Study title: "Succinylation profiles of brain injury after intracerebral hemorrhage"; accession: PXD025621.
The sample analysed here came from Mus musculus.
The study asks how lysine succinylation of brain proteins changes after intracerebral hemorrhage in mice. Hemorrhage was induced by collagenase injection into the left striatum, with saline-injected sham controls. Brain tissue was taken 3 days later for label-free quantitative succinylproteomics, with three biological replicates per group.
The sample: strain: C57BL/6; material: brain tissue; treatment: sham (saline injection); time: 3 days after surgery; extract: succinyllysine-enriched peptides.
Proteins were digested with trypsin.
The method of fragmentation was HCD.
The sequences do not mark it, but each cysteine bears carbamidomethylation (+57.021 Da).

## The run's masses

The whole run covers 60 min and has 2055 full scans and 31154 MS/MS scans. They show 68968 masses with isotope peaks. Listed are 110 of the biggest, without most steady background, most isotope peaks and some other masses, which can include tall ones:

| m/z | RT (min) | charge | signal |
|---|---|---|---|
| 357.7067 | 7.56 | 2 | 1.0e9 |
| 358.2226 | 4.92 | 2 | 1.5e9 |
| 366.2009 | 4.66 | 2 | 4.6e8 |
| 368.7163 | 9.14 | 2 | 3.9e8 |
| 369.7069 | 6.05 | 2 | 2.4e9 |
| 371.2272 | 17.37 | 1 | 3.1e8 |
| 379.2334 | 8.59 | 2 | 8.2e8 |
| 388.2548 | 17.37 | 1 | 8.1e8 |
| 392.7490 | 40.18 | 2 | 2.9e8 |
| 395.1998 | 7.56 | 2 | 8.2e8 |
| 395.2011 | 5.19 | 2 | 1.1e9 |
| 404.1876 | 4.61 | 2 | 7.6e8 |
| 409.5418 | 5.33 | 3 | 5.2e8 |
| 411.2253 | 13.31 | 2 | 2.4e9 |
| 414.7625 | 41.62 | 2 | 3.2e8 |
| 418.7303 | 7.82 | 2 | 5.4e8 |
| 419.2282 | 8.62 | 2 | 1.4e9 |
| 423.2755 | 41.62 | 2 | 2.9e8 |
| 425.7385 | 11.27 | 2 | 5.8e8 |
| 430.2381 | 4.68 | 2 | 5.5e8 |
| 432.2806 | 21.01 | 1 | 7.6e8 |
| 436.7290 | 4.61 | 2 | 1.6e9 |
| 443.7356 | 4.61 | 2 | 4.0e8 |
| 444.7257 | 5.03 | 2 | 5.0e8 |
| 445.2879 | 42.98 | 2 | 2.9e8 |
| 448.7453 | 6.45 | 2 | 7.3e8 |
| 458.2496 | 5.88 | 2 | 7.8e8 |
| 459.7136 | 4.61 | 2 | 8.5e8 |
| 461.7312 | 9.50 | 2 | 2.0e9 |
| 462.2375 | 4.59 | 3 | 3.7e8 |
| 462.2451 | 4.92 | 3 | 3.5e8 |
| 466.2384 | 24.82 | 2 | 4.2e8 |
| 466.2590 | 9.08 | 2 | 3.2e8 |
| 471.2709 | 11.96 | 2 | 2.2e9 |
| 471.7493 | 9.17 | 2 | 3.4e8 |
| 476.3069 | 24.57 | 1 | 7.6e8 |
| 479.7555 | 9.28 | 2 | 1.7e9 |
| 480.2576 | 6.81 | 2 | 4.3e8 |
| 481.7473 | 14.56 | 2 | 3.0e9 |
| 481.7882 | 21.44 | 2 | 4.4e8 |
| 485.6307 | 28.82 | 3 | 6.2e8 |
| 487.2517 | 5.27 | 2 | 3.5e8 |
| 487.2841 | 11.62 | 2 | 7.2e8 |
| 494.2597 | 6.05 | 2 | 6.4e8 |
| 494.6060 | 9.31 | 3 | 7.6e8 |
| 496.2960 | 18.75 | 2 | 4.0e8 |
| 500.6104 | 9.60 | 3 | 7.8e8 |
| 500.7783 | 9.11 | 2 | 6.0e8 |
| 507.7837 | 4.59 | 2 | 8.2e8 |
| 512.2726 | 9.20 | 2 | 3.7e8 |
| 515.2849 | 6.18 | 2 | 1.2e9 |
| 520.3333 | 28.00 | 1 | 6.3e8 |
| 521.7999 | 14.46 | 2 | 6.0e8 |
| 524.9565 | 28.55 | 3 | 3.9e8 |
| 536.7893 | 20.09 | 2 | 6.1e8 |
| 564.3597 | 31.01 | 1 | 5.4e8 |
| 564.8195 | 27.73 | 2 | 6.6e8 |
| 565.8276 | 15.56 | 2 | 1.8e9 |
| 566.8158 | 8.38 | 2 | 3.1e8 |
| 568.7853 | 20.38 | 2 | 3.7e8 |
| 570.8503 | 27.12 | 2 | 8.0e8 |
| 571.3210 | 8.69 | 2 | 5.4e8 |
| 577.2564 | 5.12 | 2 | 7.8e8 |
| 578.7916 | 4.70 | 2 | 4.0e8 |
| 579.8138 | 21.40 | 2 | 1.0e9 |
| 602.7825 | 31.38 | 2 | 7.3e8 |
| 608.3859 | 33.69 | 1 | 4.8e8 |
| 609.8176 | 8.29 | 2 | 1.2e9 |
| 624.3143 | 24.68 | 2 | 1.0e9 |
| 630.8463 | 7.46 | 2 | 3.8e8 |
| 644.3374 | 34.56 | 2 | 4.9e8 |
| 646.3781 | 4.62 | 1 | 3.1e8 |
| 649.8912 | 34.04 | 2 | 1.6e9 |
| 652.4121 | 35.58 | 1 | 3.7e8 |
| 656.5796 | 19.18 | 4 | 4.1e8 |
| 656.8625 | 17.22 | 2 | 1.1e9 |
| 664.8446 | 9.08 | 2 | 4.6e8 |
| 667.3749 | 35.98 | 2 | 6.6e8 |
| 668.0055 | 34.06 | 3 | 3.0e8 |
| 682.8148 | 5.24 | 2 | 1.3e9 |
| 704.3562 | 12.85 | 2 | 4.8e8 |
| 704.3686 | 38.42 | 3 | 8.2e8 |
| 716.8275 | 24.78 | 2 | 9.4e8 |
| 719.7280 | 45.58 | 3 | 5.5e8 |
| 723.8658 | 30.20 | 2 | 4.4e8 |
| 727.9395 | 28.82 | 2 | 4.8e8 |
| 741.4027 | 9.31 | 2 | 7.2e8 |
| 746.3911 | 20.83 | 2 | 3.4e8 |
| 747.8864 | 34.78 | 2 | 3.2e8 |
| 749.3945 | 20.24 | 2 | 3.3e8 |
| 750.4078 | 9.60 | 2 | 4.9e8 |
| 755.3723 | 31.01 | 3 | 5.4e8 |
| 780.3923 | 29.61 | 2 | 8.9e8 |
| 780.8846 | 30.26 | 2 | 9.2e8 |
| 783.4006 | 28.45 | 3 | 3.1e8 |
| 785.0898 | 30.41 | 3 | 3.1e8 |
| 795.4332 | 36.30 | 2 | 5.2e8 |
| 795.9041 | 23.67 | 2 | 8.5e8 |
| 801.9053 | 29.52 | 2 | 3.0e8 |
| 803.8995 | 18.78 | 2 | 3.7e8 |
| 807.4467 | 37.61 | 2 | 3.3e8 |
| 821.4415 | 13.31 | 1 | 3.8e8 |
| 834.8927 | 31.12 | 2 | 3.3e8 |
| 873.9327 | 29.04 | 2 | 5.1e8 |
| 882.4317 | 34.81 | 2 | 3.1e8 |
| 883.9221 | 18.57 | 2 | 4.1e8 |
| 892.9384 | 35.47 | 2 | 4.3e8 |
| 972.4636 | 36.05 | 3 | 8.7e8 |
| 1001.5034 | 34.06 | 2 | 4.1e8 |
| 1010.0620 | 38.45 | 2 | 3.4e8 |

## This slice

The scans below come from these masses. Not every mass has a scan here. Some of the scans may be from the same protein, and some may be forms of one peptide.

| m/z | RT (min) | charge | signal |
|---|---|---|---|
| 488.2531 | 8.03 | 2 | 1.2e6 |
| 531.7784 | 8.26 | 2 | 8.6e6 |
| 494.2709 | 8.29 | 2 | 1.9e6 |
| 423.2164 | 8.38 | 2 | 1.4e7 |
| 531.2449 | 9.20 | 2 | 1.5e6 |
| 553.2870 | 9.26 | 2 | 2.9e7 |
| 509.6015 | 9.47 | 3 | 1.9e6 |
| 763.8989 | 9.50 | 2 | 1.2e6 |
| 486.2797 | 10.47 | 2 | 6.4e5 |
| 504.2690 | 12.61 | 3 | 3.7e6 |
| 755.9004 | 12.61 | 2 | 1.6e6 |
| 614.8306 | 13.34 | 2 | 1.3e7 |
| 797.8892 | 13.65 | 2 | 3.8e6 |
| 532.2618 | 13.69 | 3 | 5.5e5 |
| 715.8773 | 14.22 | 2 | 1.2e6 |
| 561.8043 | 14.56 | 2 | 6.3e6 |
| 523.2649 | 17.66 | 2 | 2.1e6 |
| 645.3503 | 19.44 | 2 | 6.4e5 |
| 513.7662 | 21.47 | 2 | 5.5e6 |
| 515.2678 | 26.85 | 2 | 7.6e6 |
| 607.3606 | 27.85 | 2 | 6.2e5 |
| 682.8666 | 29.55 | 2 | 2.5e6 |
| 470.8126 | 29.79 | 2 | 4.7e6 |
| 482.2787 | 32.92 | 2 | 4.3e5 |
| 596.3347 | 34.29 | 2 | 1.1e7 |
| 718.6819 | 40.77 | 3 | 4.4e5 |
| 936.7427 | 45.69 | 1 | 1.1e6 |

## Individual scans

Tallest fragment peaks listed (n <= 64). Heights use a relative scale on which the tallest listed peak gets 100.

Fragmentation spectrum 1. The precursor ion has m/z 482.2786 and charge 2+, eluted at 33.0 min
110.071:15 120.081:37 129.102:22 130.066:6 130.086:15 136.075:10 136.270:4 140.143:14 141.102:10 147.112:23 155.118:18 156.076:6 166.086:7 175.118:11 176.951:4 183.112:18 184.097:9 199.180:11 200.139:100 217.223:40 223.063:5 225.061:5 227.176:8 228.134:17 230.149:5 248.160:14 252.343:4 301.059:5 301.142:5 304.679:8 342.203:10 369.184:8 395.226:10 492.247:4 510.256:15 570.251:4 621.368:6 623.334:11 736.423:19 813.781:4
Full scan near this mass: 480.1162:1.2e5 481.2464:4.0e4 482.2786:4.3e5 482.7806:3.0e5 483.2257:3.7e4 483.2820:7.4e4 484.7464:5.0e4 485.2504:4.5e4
Labelled peaks: 147.112 = y1; 248.160 = y2; 395.226 = y3; 510.256 = y4; 623.334 = y5; 736.423 = y6; 228.134 = b2; 129.102 = y1-18; 130.086 = y1-17; 230.149 = y2-18; 492.247 = y4-18; 200.139 = a2; 199.180 = internal-IL-28; 227.176 = internal-IL; 342.203 = internal-LID; 120.081 = imm F
Likeliest peptide: NILIDFTK
Posterior probability: 99%

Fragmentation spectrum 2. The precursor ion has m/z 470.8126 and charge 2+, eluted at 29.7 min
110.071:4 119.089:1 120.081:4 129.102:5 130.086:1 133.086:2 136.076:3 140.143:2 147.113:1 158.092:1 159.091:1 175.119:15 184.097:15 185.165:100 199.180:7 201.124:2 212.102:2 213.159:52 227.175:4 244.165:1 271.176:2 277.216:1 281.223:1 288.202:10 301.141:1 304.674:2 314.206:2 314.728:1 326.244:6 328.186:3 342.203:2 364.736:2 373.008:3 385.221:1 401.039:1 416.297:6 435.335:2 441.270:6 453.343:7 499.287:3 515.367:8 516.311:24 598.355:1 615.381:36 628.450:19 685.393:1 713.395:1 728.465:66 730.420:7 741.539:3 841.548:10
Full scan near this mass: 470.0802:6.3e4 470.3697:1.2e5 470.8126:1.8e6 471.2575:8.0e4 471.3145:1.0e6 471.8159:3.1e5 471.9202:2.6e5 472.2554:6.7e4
Labelled peaks: 175.119 = y1; 288.202 = y2; 516.311 = y3; 615.381 = y4; 728.465 = y5; 364.736 = y5^2; 841.548 = y6; 213.159 = b2; 326.244 = b3; 158.092 = y1-17; 271.176 = y2-17; 499.287 = y3-17; 598.355 = y4-17; 185.165 = a2; 199.180 = internal-LL-28; 227.175 = internal-LL; 314.206 = internal-K[Succinyl]I-28; 328.186 = internal-VK[Succinyl]; 342.203 = internal-K[Succinyl]I; 441.270 = internal-LVK[Succinyl]
Likeliest peptide: VLLVK[Succinyl]IR
Posterior probability: 99%

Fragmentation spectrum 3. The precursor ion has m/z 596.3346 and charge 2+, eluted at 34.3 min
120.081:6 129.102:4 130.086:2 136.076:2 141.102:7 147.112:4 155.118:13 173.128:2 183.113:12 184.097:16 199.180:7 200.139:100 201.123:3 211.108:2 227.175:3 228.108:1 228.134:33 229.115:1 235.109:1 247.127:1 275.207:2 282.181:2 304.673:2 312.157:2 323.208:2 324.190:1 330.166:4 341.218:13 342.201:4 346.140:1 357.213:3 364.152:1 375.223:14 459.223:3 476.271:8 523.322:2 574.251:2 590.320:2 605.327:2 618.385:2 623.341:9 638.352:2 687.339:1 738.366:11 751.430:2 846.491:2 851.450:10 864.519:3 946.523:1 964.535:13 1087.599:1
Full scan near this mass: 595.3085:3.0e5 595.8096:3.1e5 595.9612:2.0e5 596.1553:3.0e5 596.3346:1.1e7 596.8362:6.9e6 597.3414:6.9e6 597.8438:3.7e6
Relative to scan 1, the neutral mass is about 228.11 Da heavier. Recurring here: scan 1's b2 and y1. Shifted by that mass: that scan's y2 to 476.271 (y3 here), y3 to 623.341 (y4 here), y4 to 738.366 (y5 here), y5 to 851.450 (y6 here), y6 to 964.535 (y7 here).
Labelled peaks: 147.112 = y1; 375.223 = y2; 476.271 = y3; 623.341 = y4; 738.366 = y5; 851.450 = y6; 964.535 = y7; 228.134 = b2; 341.218 = b3; 129.102 = y1-18; 130.086 = y1-17; 357.213 = y2-18; 605.327 = y4-18; 946.523 = y7-18; 211.108 = b2-17; 323.208 = b3-18; 324.190 = b3-17; 200.139 = a2; 199.180 = internal-IL-28; 227.175 = internal-IL; 312.157 = internal-TK[Succinyl]-18; 330.166 = internal-TK[Succinyl]; 342.201 = internal-LID; 346.140 = internal-DFT-18; 364.152 = internal-DFT; 120.081 = imm F
Likeliest peptide: NILIDFTK[Succinyl]K
Posterior probability: 99%

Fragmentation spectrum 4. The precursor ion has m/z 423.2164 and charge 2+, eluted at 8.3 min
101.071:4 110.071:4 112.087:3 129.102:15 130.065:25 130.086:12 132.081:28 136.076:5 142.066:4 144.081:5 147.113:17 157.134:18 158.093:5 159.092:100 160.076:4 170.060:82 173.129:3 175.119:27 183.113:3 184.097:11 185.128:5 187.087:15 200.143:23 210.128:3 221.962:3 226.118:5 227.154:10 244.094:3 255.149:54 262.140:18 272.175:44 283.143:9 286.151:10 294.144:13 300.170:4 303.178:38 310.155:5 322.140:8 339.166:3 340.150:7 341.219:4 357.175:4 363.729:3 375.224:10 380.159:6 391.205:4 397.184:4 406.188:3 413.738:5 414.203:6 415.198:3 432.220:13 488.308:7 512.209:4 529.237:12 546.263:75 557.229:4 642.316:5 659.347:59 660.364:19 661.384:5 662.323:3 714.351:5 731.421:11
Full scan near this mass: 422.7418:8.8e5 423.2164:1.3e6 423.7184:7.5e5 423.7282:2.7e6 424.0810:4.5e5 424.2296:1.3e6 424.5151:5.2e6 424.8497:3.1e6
Labelled peaks: 175.119 = y1; 303.178 = y2; 546.263 = y5; 659.347 = y6; 300.170 = b2; 158.093 = y1-17; 286.151 = y2-17; 529.237 = y5-17; 642.316 = y6-17; 272.175 = a2; 157.134 = internal-IA-28; 185.128 = internal-IA; 244.094 = internal-ADG; 357.175 = internal-IADG; 101.071 = imm Q; 112.087 = imm R-17; 159.092 = imm W
Likeliest peptide: WIADGQR
Posterior probability: 55%

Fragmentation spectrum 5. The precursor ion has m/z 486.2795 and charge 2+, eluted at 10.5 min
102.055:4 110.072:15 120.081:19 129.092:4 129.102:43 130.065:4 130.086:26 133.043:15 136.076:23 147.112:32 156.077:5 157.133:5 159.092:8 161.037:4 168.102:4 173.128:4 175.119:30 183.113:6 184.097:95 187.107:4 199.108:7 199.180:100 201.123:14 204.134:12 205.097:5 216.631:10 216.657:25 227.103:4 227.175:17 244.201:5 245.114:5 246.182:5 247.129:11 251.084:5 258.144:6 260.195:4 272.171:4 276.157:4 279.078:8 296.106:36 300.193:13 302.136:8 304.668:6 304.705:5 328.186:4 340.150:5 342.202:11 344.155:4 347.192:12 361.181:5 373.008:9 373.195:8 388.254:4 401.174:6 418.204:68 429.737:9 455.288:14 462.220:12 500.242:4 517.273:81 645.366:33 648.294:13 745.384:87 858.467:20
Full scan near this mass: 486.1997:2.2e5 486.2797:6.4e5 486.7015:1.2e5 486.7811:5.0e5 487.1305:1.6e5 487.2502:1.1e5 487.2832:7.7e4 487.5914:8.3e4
Labelled peaks: 175.119 = y1; 361.181 = y3; 418.204 = y4; 517.273 = y5; 745.384 = y6; 373.195 = y6^2; 858.467 = y7; 429.737 = y7^2; 227.175 = b2; 455.288 = b3; 344.155 = y3-17; 401.174 = y4-17; 500.242 = y5-17; 199.180 = a2; 300.193 = internal-K[Succinyl]V-28; 328.186 = internal-K[Succinyl]V; 342.202 = internal-IK[Succinyl]; 102.055 = imm E
Likeliest peptide: IIK[Succinyl]VGGER
Posterior probability: 99%

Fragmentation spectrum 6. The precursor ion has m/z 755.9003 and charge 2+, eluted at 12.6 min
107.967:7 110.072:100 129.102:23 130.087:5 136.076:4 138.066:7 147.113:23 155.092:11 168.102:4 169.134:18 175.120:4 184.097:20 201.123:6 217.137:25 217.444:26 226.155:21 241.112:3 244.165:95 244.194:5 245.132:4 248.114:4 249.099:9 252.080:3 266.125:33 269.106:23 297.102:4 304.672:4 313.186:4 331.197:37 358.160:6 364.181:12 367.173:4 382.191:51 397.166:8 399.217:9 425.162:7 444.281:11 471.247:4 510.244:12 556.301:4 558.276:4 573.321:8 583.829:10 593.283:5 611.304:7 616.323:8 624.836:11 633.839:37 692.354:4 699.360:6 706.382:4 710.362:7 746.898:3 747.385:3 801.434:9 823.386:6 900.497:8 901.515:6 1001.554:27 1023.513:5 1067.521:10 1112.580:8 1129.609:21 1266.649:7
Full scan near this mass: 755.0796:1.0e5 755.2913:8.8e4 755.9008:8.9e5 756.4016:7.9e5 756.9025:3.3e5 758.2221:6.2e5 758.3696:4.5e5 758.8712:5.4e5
Labelled peaks: 147.113 = y1; 244.165 = y2; 331.197 = y3; 444.281 = y4; 573.321 = y5; 801.434 = y6; 900.497 = y7; 1001.554 = y8; 1129.609 = y9; 633.839 = y10^2; 699.360 = y11^2; 245.132 = b2; 382.191 = b3; 510.244 = b4; 611.304 = b5; 710.362 = b6; 1067.521 = b8; 129.102 = y1-18; 130.087 = y1-17; 226.155 = y2-18; 313.186 = y3-18; 556.301 = y5-17; 1112.580 = y9-17; 624.836 = y10-18^2; 364.181 = b3-18; 593.283 = b5-18; 692.354 = b6-18; 217.137 = a2; 746.898 = parent-18^2; 747.385 = parent-17^2; 201.123 = internal-TV; 241.112 = internal-MH-28; 266.125 = internal-HQ; 269.106 = internal-MH; 358.160 = internal-K[Succinyl]E; 367.173 = internal-HQT; 397.166 = internal-MHQ; 471.247 = internal-K[Succinyl]EL; 558.276 = internal-TVK[Succinyl]E; 110.072 = imm H
Likeliest peptide: IMHQTVK[Succinyl]ELSPK
Posterior probability: 99%

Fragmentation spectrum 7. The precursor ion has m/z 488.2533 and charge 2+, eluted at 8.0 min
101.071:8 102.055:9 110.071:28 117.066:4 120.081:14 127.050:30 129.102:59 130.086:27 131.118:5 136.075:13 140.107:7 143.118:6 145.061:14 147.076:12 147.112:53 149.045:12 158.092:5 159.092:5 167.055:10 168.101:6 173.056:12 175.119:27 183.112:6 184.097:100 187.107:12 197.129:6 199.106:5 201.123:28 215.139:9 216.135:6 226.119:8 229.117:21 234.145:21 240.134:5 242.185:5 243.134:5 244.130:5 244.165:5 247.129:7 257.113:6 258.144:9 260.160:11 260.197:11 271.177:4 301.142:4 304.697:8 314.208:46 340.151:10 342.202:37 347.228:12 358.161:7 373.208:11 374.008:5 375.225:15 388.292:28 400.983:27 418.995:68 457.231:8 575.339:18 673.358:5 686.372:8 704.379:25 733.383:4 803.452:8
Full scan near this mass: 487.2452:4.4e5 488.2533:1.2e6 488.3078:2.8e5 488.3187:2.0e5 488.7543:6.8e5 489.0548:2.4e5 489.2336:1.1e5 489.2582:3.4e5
Labelled peaks: 147.112 = y1; 234.145 = y2; 347.228 = y3; 575.339 = y4; 704.379 = y5; 803.452 = y6; 173.056 = b2; 129.102 = y1-18; 130.086 = y1-17; 216.135 = y2-18; 686.372 = y5-18; 145.061 = a2; 244.130 = a3; 457.231 = internal-VEK[Succinyl]; 102.055 = imm E
Likeliest peptide: GDVEK[Succinyl]LSK
Posterior probability: 99%

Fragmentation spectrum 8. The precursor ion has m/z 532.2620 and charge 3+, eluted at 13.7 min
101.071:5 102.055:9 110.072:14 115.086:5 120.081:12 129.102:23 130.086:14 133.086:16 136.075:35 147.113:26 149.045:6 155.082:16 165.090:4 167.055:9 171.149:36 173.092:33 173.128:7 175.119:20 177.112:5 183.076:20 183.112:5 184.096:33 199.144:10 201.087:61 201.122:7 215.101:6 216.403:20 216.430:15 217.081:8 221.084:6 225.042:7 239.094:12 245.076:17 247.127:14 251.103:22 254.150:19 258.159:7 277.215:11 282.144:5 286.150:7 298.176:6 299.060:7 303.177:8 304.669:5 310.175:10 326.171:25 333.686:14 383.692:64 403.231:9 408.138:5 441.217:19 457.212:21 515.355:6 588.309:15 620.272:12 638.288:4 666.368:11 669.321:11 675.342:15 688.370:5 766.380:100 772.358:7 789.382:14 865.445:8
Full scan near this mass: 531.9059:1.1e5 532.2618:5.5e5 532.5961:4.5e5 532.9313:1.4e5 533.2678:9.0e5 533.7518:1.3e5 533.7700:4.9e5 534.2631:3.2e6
Labelled peaks: 175.119 = y1; 303.177 = y2; 588.309 = y4; 675.342 = y5; 789.382 = y6; 199.144 = b2; 286.150 = y2-17; 772.358 = y6-17; 638.288 = b11-17^2; 171.149 = a2; 101.071 = imm Q; 102.055 = imm E; 136.075 = imm Y
Likeliest peptide: VVDEYSLNSGK[Succinyl]QR
Posterior probability: 99%

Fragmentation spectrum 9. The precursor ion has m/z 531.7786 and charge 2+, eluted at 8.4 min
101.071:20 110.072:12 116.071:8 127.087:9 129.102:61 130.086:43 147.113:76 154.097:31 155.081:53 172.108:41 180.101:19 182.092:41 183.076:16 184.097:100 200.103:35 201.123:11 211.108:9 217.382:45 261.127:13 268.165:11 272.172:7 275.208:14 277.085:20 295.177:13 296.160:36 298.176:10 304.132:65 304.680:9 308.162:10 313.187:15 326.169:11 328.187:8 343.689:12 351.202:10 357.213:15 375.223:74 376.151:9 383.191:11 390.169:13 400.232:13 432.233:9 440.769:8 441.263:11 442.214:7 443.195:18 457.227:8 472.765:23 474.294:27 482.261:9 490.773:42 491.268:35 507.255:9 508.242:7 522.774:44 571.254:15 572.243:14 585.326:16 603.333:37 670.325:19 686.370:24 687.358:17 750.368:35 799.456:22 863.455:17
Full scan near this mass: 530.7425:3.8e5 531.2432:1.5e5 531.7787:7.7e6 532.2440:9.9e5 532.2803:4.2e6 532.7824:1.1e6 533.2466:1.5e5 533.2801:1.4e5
Labelled peaks: 147.113 = y1; 375.223 = y2; 474.294 = y3; 603.333 = y4; 750.368 = y5; 863.455 = y6; 432.233 = y6^2; 200.103 = b2; 313.187 = b3; 129.102 = y1-18; 130.086 = y1-17; 357.213 = y2-18; 585.326 = y4-18; 686.370 = y5-64; 799.456 = y6-64; 400.232 = y6-64^2; 182.092 = b2-18; 183.076 = b2-17; 295.177 = b3-18; 296.160 = b3-17; 442.214 = b4-18; 443.195 = b4-17; 571.254 = b5-18; 572.243 = b5-17; 670.325 = b6-18; 101.071 = a1; 172.108 = a2; 522.774 = parent-18^2; 261.127 = internal-LM[Oxidation]; 277.085 = internal-M[Oxidation]E; 328.187 = internal-VK[Succinyl]; 376.151 = internal-M[Oxidation]EV; 390.169 = internal-LM[Oxidation]E; 457.227 = internal-EVK[Succinyl]
Likeliest peptide: QALM[Oxidation]EVK[Succinyl]K
Posterior probability: 99%

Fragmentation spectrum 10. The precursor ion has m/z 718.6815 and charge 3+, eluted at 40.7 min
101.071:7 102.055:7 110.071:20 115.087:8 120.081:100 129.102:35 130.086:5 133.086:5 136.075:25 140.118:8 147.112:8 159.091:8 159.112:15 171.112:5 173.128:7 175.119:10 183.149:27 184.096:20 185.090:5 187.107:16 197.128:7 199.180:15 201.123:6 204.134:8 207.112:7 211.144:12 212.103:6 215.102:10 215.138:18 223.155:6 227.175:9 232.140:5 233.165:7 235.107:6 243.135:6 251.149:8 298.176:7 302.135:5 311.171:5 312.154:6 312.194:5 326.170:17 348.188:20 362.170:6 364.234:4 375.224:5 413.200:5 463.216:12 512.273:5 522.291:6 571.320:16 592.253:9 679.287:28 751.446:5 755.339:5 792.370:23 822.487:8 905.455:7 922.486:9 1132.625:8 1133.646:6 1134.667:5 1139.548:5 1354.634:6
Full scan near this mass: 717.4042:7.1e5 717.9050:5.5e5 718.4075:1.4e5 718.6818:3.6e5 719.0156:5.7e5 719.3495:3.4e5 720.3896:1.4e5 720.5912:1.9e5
Labelled peaks: 147.112 = y1; 204.134 = y2; 348.188 = y4; 463.216 = y5; 592.253 = y6; 679.287 = y7; 792.370 = y8; 905.455 = y9; 1139.548 = y11; 243.135 = b2; 129.102 = y1-18; 130.086 = y1-17; 187.107 = y2-17; 312.154 = b3-18; 102.055 = a1; 215.138 = a2; 298.176 = internal-LSP; 413.200 = internal-SPK[Succinyl]; 120.081 = imm F
Likeliest peptide: ELSPK[Succinyl]CTVSFLLSEDGSGK
Posterior probability: 99%

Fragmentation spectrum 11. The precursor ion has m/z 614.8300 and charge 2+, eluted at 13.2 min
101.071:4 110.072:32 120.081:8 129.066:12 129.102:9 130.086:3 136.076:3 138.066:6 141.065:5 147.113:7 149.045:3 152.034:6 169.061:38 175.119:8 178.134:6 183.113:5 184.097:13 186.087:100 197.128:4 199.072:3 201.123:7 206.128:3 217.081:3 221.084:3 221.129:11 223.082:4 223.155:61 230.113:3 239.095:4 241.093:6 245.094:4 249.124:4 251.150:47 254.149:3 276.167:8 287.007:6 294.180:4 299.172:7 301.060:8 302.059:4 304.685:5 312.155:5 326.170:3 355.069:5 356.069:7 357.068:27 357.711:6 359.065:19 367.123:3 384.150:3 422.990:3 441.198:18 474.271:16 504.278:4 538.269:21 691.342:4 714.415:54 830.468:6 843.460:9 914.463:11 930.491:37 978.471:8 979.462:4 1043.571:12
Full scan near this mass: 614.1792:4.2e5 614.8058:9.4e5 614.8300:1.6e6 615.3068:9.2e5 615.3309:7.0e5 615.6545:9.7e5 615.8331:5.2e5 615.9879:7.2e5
Labelled peaks: 175.119 = y1; 276.167 = y2; 504.278 = y3; 714.415 = y5; 357.711 = y5^2; 843.460 = y6; 930.491 = y7; 1043.571 = y8; 186.087 = b2; 299.172 = b3; 169.061 = b2-17; 101.071 = imm Q
Likeliest peptide: GQISEPLK[Succinyl]TR
Posterior probability: 99%

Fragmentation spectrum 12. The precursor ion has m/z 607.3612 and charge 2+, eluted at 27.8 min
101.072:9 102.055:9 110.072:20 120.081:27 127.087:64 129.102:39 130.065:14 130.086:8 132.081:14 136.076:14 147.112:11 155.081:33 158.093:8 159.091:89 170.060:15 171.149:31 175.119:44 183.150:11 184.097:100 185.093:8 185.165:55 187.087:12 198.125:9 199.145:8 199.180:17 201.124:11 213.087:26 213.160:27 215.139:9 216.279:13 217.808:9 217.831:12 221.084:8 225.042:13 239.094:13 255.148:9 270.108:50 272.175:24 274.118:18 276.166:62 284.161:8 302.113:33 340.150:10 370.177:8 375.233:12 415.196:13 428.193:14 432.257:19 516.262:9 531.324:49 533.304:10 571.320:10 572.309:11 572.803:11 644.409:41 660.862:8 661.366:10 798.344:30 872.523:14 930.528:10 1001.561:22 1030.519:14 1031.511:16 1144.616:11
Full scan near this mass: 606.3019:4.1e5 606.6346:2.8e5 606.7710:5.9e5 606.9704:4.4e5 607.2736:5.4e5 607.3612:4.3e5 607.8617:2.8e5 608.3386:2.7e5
Labelled peaks: 175.119 = y1; 375.233 = y3; 531.324 = y5; 644.409 = y6; 872.523 = y7; 1001.561 = y8; 213.160 = b2; 158.093 = y1-17; 185.165 = a2; 102.055 = imm E
Likeliest peptide: VLEK[Succinyl]LGVTVR
Posterior probability: 99%

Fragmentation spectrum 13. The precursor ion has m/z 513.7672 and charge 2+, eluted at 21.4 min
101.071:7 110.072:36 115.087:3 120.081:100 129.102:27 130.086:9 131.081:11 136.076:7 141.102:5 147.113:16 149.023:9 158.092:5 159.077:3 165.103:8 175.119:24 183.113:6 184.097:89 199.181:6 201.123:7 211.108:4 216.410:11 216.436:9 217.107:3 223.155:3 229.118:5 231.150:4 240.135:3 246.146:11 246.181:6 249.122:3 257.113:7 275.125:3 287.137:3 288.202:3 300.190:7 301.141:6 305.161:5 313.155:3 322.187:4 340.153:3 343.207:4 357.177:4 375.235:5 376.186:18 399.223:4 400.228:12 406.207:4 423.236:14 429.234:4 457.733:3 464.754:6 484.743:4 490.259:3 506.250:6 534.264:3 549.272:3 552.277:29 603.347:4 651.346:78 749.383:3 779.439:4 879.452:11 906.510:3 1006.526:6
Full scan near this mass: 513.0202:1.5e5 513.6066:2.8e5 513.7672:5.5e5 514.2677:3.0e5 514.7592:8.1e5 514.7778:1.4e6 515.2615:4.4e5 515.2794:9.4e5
Labelled peaks: 175.119 = y1; 322.187 = y2; 423.236 = y3; 552.277 = y4; 651.346 = y5; 879.452 = y6; 376.186 = b2; 158.092 = y1-17; 305.161 = y2-17; 406.207 = y3-17; 534.264 = y4-18; 201.123 = internal-VE-28; 211.108 = internal-VE-18; 229.118 = internal-VE; 249.122 = internal-TF; 120.081 = imm F
Likeliest peptide: FK[Succinyl]VETFR
Posterior probability: 99%

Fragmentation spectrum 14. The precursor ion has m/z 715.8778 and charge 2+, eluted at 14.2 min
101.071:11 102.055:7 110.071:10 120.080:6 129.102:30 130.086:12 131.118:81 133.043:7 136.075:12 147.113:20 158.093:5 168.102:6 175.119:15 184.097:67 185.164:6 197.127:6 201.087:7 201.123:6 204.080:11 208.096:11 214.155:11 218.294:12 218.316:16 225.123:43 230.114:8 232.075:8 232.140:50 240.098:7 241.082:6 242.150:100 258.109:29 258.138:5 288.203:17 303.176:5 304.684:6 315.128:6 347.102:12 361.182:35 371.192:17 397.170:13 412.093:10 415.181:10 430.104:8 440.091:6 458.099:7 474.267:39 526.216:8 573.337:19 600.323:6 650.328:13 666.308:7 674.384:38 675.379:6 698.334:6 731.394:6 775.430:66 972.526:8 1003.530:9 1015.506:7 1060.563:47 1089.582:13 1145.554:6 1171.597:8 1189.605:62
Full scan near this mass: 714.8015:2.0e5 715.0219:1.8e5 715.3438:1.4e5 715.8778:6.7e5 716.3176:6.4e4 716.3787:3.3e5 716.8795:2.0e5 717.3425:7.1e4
Labelled peaks: 175.119 = y1; 232.140 = y2; 361.182 = y3; 474.267 = y4; 573.337 = y5; 674.384 = y6; 775.430 = y7; 1060.563 = y9; 1189.605 = y10; 242.150 = b2; 371.192 = b3; 158.093 = y1-17; 1171.597 = y10-18; 650.328 = y11-18^2; 225.123 = b2-17; 214.155 = a2; 201.123 = internal-TV; 230.114 = internal-QE-28; 240.098 = internal-QE-18; 258.109 = internal-QE; 315.128 = internal-QEG; 397.170 = internal-EGK[Succinyl]-18; 415.181 = internal-EGK[Succinyl]; 101.071 = imm Q; 102.055 = imm E
Likeliest peptide: IQEGK[Succinyl]TTVIEGR
Posterior probability: 99%

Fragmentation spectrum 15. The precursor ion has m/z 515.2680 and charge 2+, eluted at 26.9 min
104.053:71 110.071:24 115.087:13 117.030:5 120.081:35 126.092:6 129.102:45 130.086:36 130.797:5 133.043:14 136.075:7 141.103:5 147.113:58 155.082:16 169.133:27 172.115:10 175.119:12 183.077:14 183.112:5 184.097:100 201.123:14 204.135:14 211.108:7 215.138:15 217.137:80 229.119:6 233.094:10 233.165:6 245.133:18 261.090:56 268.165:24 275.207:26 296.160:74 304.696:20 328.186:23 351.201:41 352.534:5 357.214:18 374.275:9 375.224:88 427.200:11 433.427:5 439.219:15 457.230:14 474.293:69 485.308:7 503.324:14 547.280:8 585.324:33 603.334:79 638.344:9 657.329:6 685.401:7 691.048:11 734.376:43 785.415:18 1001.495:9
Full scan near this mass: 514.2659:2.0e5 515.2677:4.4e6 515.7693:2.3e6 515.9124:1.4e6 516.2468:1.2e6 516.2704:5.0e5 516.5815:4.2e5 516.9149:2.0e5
Compared with scan 9, this peptide measures about 33.02 Da lighter. The peaks in common include scan 9's y1, y2, y3 and y4.
Labelled peaks: 147.113 = y1; 375.224 = y2; 474.293 = y3; 603.334 = y4; 734.376 = y5; 183.077 = b2; 296.160 = b3; 427.200 = b4; 129.102 = y1-18; 130.086 = y1-17; 357.214 = y2-18; 585.324 = y4-18; 155.082 = a2; 268.165 = a3; 201.123 = internal-EV-28; 211.108 = internal-EV-18; 217.137 = internal-LM-28; 229.119 = internal-EV; 233.094 = internal-ME-28; 245.133 = internal-LM; 261.090 = internal-ME; 328.186 = internal-VK[Succinyl]; 439.219 = internal-EVK[Succinyl]-18; 457.230 = internal-EVK[Succinyl]; 104.053 = imm M
Likeliest peptide: [Gln->pyro-Glu]-QALMEVK[Succinyl]K
Posterior probability: 99%

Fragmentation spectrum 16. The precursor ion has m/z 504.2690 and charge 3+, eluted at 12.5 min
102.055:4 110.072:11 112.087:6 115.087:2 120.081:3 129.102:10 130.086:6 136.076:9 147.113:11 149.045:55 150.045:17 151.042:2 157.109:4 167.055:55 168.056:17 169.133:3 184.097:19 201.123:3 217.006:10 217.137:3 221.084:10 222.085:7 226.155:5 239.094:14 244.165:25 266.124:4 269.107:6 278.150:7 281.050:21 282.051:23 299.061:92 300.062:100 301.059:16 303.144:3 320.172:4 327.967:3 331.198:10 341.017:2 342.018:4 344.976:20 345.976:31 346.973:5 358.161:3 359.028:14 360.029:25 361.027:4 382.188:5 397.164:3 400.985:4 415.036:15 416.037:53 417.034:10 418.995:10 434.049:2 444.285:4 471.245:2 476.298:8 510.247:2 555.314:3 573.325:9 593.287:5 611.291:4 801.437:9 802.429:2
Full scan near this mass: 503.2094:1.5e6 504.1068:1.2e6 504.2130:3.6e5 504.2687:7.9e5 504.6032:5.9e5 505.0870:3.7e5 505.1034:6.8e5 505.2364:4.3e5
The same neutral mass as scan 6, in a different charge state and at about the same time. Recurring here: that scan's b4, b5, y1, y2, y3, y4, y5 and y6.
Labelled peaks: 147.113 = y1; 244.165 = y2; 331.198 = y3; 444.285 = y4; 573.325 = y5; 801.437 = y6; 382.188 = b3; 510.247 = b4; 611.291 = b5; 129.102 = y1-18; 130.086 = y1-17; 226.155 = y2-18; 555.314 = y5-18; 593.287 = b5-18; 217.137 = a2; 102.055 = imm E; 110.072 = imm H
Likeliest peptide: IMHQTVK[Succinyl]ELSPK
Posterior probability: 90%

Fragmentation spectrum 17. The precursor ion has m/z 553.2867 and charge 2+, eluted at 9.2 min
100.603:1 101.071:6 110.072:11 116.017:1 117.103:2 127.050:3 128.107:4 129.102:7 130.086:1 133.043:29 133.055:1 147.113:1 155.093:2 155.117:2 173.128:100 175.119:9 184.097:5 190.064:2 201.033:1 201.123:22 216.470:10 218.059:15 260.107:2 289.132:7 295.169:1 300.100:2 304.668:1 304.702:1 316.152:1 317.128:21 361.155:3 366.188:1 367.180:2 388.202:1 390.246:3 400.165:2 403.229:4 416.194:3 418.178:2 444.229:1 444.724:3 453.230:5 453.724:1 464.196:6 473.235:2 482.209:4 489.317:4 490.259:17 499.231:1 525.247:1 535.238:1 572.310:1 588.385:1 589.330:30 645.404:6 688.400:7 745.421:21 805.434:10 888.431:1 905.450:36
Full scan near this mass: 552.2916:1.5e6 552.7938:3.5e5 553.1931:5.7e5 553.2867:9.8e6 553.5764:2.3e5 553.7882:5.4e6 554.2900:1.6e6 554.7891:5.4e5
Labelled peaks: 175.119 = y1; 403.229 = y2; 490.259 = y3; 589.330 = y4; 295.169 = y4^2; 688.400 = y5; 745.421 = y6; 905.450 = y7; 453.230 = y7^2; 201.123 = b2; 361.155 = b3; 418.178 = b4; 473.235 = y3-17; 888.431 = y7-17; 444.229 = y7-18^2; 400.165 = b4-18; 499.231 = b5-18; 173.128 = a2; 190.064 = internal-CG-28; 218.059 = internal-CG; 260.107 = internal-VC; 316.152 = internal-SK[Succinyl]; 317.128 = internal-VCG; 416.194 = internal-VCGV; 133.043 = imm C(cam)
Likeliest peptide: TVCGVVSK[Succinyl]R
Posterior probability: 99%

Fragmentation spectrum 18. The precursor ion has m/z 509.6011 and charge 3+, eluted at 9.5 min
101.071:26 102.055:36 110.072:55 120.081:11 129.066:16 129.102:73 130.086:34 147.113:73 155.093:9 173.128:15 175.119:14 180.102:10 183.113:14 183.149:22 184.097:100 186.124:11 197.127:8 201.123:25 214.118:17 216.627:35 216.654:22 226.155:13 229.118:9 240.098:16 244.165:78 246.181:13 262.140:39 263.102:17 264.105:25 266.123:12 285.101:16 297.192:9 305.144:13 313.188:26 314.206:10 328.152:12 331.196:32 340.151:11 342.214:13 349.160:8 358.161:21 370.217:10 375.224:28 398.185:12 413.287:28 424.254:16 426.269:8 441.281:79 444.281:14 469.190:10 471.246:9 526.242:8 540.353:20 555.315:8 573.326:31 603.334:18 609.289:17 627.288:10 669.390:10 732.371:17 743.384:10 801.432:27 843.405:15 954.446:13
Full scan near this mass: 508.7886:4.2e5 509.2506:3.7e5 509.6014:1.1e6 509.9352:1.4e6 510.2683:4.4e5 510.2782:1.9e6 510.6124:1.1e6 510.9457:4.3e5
Compared with scan 6, the neutral mass is about 16.00 Da heavier. The peaks in common include scan 6's y1, y2, y3, y4, y5 and y6. Shifted by that mass: that scan's b3 to 398.185, b4 to 526.242, b5 to 627.288.
Labelled peaks: 147.113 = y1; 244.165 = y2; 331.196 = y3; 444.281 = y4; 573.326 = y5; 801.432 = y6; 398.185 = b3; 526.242 = b4; 627.288 = b5; 129.102 = y1-18; 130.086 = y1-17; 226.155 = y2-18; 313.188 = y3-18; 426.269 = y4-18; 555.315 = y5-18; 197.127 = b2-64; 305.144 = b5-18^2; 471.246 = internal-K[Succinyl]EL; 101.071 = imm Q; 102.055 = imm E; 110.072 = imm H
Likeliest peptide: IM[Oxidation]HQTVK[Succinyl]ELSPK
Posterior probability: 99%

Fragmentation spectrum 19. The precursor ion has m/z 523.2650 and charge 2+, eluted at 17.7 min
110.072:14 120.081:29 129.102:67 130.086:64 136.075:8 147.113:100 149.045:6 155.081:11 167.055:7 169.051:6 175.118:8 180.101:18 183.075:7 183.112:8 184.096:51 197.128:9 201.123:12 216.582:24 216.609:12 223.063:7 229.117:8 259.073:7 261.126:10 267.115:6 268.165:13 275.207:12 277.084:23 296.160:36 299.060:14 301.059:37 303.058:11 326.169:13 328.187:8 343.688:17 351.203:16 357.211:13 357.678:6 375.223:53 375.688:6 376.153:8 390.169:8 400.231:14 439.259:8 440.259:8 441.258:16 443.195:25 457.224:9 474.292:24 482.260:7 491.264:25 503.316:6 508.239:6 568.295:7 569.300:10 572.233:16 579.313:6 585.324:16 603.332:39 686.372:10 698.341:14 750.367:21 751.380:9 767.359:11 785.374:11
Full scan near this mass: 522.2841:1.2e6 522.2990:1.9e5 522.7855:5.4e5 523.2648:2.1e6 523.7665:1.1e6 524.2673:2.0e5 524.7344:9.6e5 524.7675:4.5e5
Compared with scan 15, this peptide measures about 15.99 Da heavier. Recurring here: that scan's b2, b3, y1, y2, y3 and y4. Shifted by that mass: scan 15's b4 to 443.195, y5 to 750.367.
Labelled peaks: 147.113 = y1; 375.223 = y2; 474.292 = y3; 603.332 = y4; 750.367 = y5; 375.688 = y5^2; 183.075 = b2; 296.160 = b3; 443.195 = b4; 572.233 = b5; 129.102 = y1-18; 130.086 = y1-17; 357.211 = y2-18; 585.324 = y4-18; 686.372 = y5-64; 343.688 = y5-64^2; 508.239 = b5-64; 155.081 = a2; 268.165 = a3; 491.264 = parent-64^2; 376.153 = internal-M[Oxidation]EV; 390.169 = internal-LM[Oxidation]E
Likeliest peptide: [Gln->pyro-Glu]-QALM[Oxidation]EVK[Succinyl]K
Posterior probability: 99%

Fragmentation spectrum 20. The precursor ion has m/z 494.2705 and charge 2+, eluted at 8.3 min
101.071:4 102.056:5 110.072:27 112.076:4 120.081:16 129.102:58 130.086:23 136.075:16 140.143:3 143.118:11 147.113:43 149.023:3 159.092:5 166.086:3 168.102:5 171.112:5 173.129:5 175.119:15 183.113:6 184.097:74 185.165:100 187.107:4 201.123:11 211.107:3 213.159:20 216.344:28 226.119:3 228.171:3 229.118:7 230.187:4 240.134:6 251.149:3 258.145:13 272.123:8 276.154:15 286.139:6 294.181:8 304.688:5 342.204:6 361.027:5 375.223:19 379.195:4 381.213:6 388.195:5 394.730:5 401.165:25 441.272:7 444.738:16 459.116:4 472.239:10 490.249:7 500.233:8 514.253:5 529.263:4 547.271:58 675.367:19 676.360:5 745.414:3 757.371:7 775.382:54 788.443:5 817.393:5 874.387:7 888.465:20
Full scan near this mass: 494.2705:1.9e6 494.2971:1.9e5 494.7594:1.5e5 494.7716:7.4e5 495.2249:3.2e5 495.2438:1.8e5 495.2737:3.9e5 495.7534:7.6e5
Labelled peaks: 147.113 = y1; 276.154 = y2; 375.223 = y3; 490.249 = y4; 547.271 = y5; 775.382 = y6; 388.195 = y6^2; 888.465 = y7; 444.738 = y7^2; 213.159 = b2; 441.272 = b3; 129.102 = y1-18; 130.086 = y1-17; 258.145 = y2-18; 472.239 = y4-18; 529.263 = y5-18; 757.371 = y6-18; 185.165 = a2; 201.123 = internal-VE-28; 211.107 = internal-VE-18; 229.118 = internal-VE; 272.123 = internal-GDV; 286.139 = internal-K[Succinyl]G; 342.204 = internal-LK[Succinyl]; 401.165 = internal-K[Succinyl]GD; 500.233 = internal-K[Succinyl]GDV; 514.253 = internal-LK[Succinyl]GD; 102.056 = imm E
Likeliest peptide: VLK[Succinyl]GDVEK
Posterior probability: 99%

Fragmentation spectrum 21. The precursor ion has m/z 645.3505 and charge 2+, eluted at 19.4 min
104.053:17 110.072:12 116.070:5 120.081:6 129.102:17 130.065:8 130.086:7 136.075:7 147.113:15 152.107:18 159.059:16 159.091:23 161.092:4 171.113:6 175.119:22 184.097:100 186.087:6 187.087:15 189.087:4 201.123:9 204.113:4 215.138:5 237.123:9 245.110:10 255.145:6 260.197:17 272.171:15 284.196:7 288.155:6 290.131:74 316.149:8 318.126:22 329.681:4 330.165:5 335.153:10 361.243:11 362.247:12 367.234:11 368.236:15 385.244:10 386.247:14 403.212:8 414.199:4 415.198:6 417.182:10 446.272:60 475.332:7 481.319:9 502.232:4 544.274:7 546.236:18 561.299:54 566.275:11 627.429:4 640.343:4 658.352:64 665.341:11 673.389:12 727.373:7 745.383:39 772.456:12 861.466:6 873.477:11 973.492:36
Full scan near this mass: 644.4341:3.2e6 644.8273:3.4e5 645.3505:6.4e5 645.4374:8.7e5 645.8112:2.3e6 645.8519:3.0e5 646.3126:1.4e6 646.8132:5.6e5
Labelled peaks: 147.113 = y1; 260.197 = y2; 673.389 = y6; 772.456 = y7; 189.087 = b2; 290.131 = b3; 129.102 = y1-18; 130.086 = y1-17; 161.092 = a2
Likeliest peptide: STTK[Succinyl]VGNIEIK
Posterior probability: 90%

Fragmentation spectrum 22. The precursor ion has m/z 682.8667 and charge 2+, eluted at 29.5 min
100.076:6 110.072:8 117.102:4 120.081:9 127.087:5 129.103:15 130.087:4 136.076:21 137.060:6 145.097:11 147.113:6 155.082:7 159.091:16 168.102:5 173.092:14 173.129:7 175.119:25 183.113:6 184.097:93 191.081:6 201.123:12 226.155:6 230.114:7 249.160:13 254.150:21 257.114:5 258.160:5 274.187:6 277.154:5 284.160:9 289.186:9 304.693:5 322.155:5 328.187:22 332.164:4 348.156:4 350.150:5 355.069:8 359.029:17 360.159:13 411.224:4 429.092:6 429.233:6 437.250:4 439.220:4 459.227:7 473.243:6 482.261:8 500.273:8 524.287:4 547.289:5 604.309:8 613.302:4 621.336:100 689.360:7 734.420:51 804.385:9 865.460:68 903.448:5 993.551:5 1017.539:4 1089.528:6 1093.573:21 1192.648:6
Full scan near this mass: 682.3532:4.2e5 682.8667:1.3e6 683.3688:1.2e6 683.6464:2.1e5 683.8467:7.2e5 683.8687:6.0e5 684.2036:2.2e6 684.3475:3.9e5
Labelled peaks: 175.119 = y1; 274.187 = y2; 437.250 = y3; 524.287 = y4; 621.336 = y5; 734.420 = y6; 865.460 = y7; 1093.573 = y8; 547.289 = y8^2; 1192.648 = y9; 173.092 = b2; 500.273 = b4; 604.309 = y5-17; 155.082 = b2-18; 254.150 = b3-18; 482.261 = b4-18; 613.302 = b5-18; 145.097 = a2; 173.129 = internal-TV-28; 183.113 = internal-TV-18; 201.123 = internal-TV; 328.187 = internal-VK[Succinyl]; 332.164 = internal-K[Succinyl]M-28; 348.156 = internal-PSY; 360.159 = internal-K[Succinyl]M; 411.224 = internal-TVK[Succinyl]-18; 429.233 = internal-TVK[Succinyl]; 459.227 = internal-VK[Succinyl]M; 473.243 = internal-K[Succinyl]ML; 136.076 = imm Y
Likeliest peptide: ATVK[Succinyl]MLPSYVR
Posterior probability: 99%

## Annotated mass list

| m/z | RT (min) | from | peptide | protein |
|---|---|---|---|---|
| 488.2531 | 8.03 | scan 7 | GDVEK[Succinyl]LSK | Actr2 |
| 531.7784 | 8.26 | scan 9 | QALM[Oxidation]EVK[Succinyl]K | Hk1 |
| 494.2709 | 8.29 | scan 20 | VLK[Succinyl]GDVEK | Actr2 |
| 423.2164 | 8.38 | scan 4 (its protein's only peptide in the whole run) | WIADGQR (uncertain) | Trmt11, if the peptide is right (rests on one peptide) |
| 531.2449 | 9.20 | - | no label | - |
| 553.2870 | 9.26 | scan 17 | TVCGVVSK[Succinyl]R | Hk1 |
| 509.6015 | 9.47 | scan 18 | IM[Oxidation]HQTVK[Succinyl]ELSPK | Hk1 |
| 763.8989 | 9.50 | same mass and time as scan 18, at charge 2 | IM[Oxidation]HQTVK[Succinyl]ELSPK | Hk1 |
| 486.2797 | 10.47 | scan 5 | IIK[Succinyl]VGGER | Actr2 |
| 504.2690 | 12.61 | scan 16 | IMHQTVK[Succinyl]ELSPK | Hk1 |
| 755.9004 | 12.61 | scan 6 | IMHQTVK[Succinyl]ELSPK | Hk1 |
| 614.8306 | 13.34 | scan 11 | GQISEPLK[Succinyl]TR | Hk1 |
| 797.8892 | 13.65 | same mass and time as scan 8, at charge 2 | VVDEYSLNSGK[Succinyl]QR | Hk1 |
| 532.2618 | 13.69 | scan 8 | VVDEYSLNSGK[Succinyl]QR | Hk1 |
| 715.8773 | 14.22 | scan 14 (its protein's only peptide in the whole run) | IQEGK[Succinyl]TTVIEGR | Mrps18a (rests on one peptide) |
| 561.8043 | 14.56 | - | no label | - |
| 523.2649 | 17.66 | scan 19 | [Gln->pyro-Glu]-QALM[Oxidation]EVK[Succinyl]K | Hk1 |
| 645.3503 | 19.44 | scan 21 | STTK[Succinyl]VGNIEIK | Actr2 |
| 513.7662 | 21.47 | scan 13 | FK[Succinyl]VETFR | Pebp1 |
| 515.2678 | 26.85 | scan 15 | [Gln->pyro-Glu]-QALMEVK[Succinyl]K | Hk1 |
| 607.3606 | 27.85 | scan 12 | VLEK[Succinyl]LGVTVR | Actr2 |
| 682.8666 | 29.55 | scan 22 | ATVK[Succinyl]MLPSYVR | Hk1 |
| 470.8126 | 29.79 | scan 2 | VLLVK[Succinyl]IR | Hk1 (or a close relative) |
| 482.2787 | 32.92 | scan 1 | NILIDFTK | Hk1 (or a close relative) |
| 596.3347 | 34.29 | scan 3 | NILIDFTK[Succinyl]K | Hk1 |
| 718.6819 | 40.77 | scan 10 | ELSPK[Succinyl]CTVSFLLSEDGSGK | Hk1 |
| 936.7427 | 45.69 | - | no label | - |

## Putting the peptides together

- Scans 1, 2, 3, 6, 8, 9, 10, 11, 15, 16, 17, 18, 19 and 22: 10 peptides of Hexokinase-1 (Hk1, P17710). These scans cover residues 538-545, 563-573, 596-602, 784-796, 812-820, 826-835, 877-885 and 930-955 of its 974 residues. 2 of the peptides could also come from a close relative.
- Scans 5, 7, 12, 20 and 21: 5 peptides of Actin-related protein 2 (Actr2, P61161). These scans cover residues 43-53, 251-258, 329-339 and 385-394 of its 394 residues.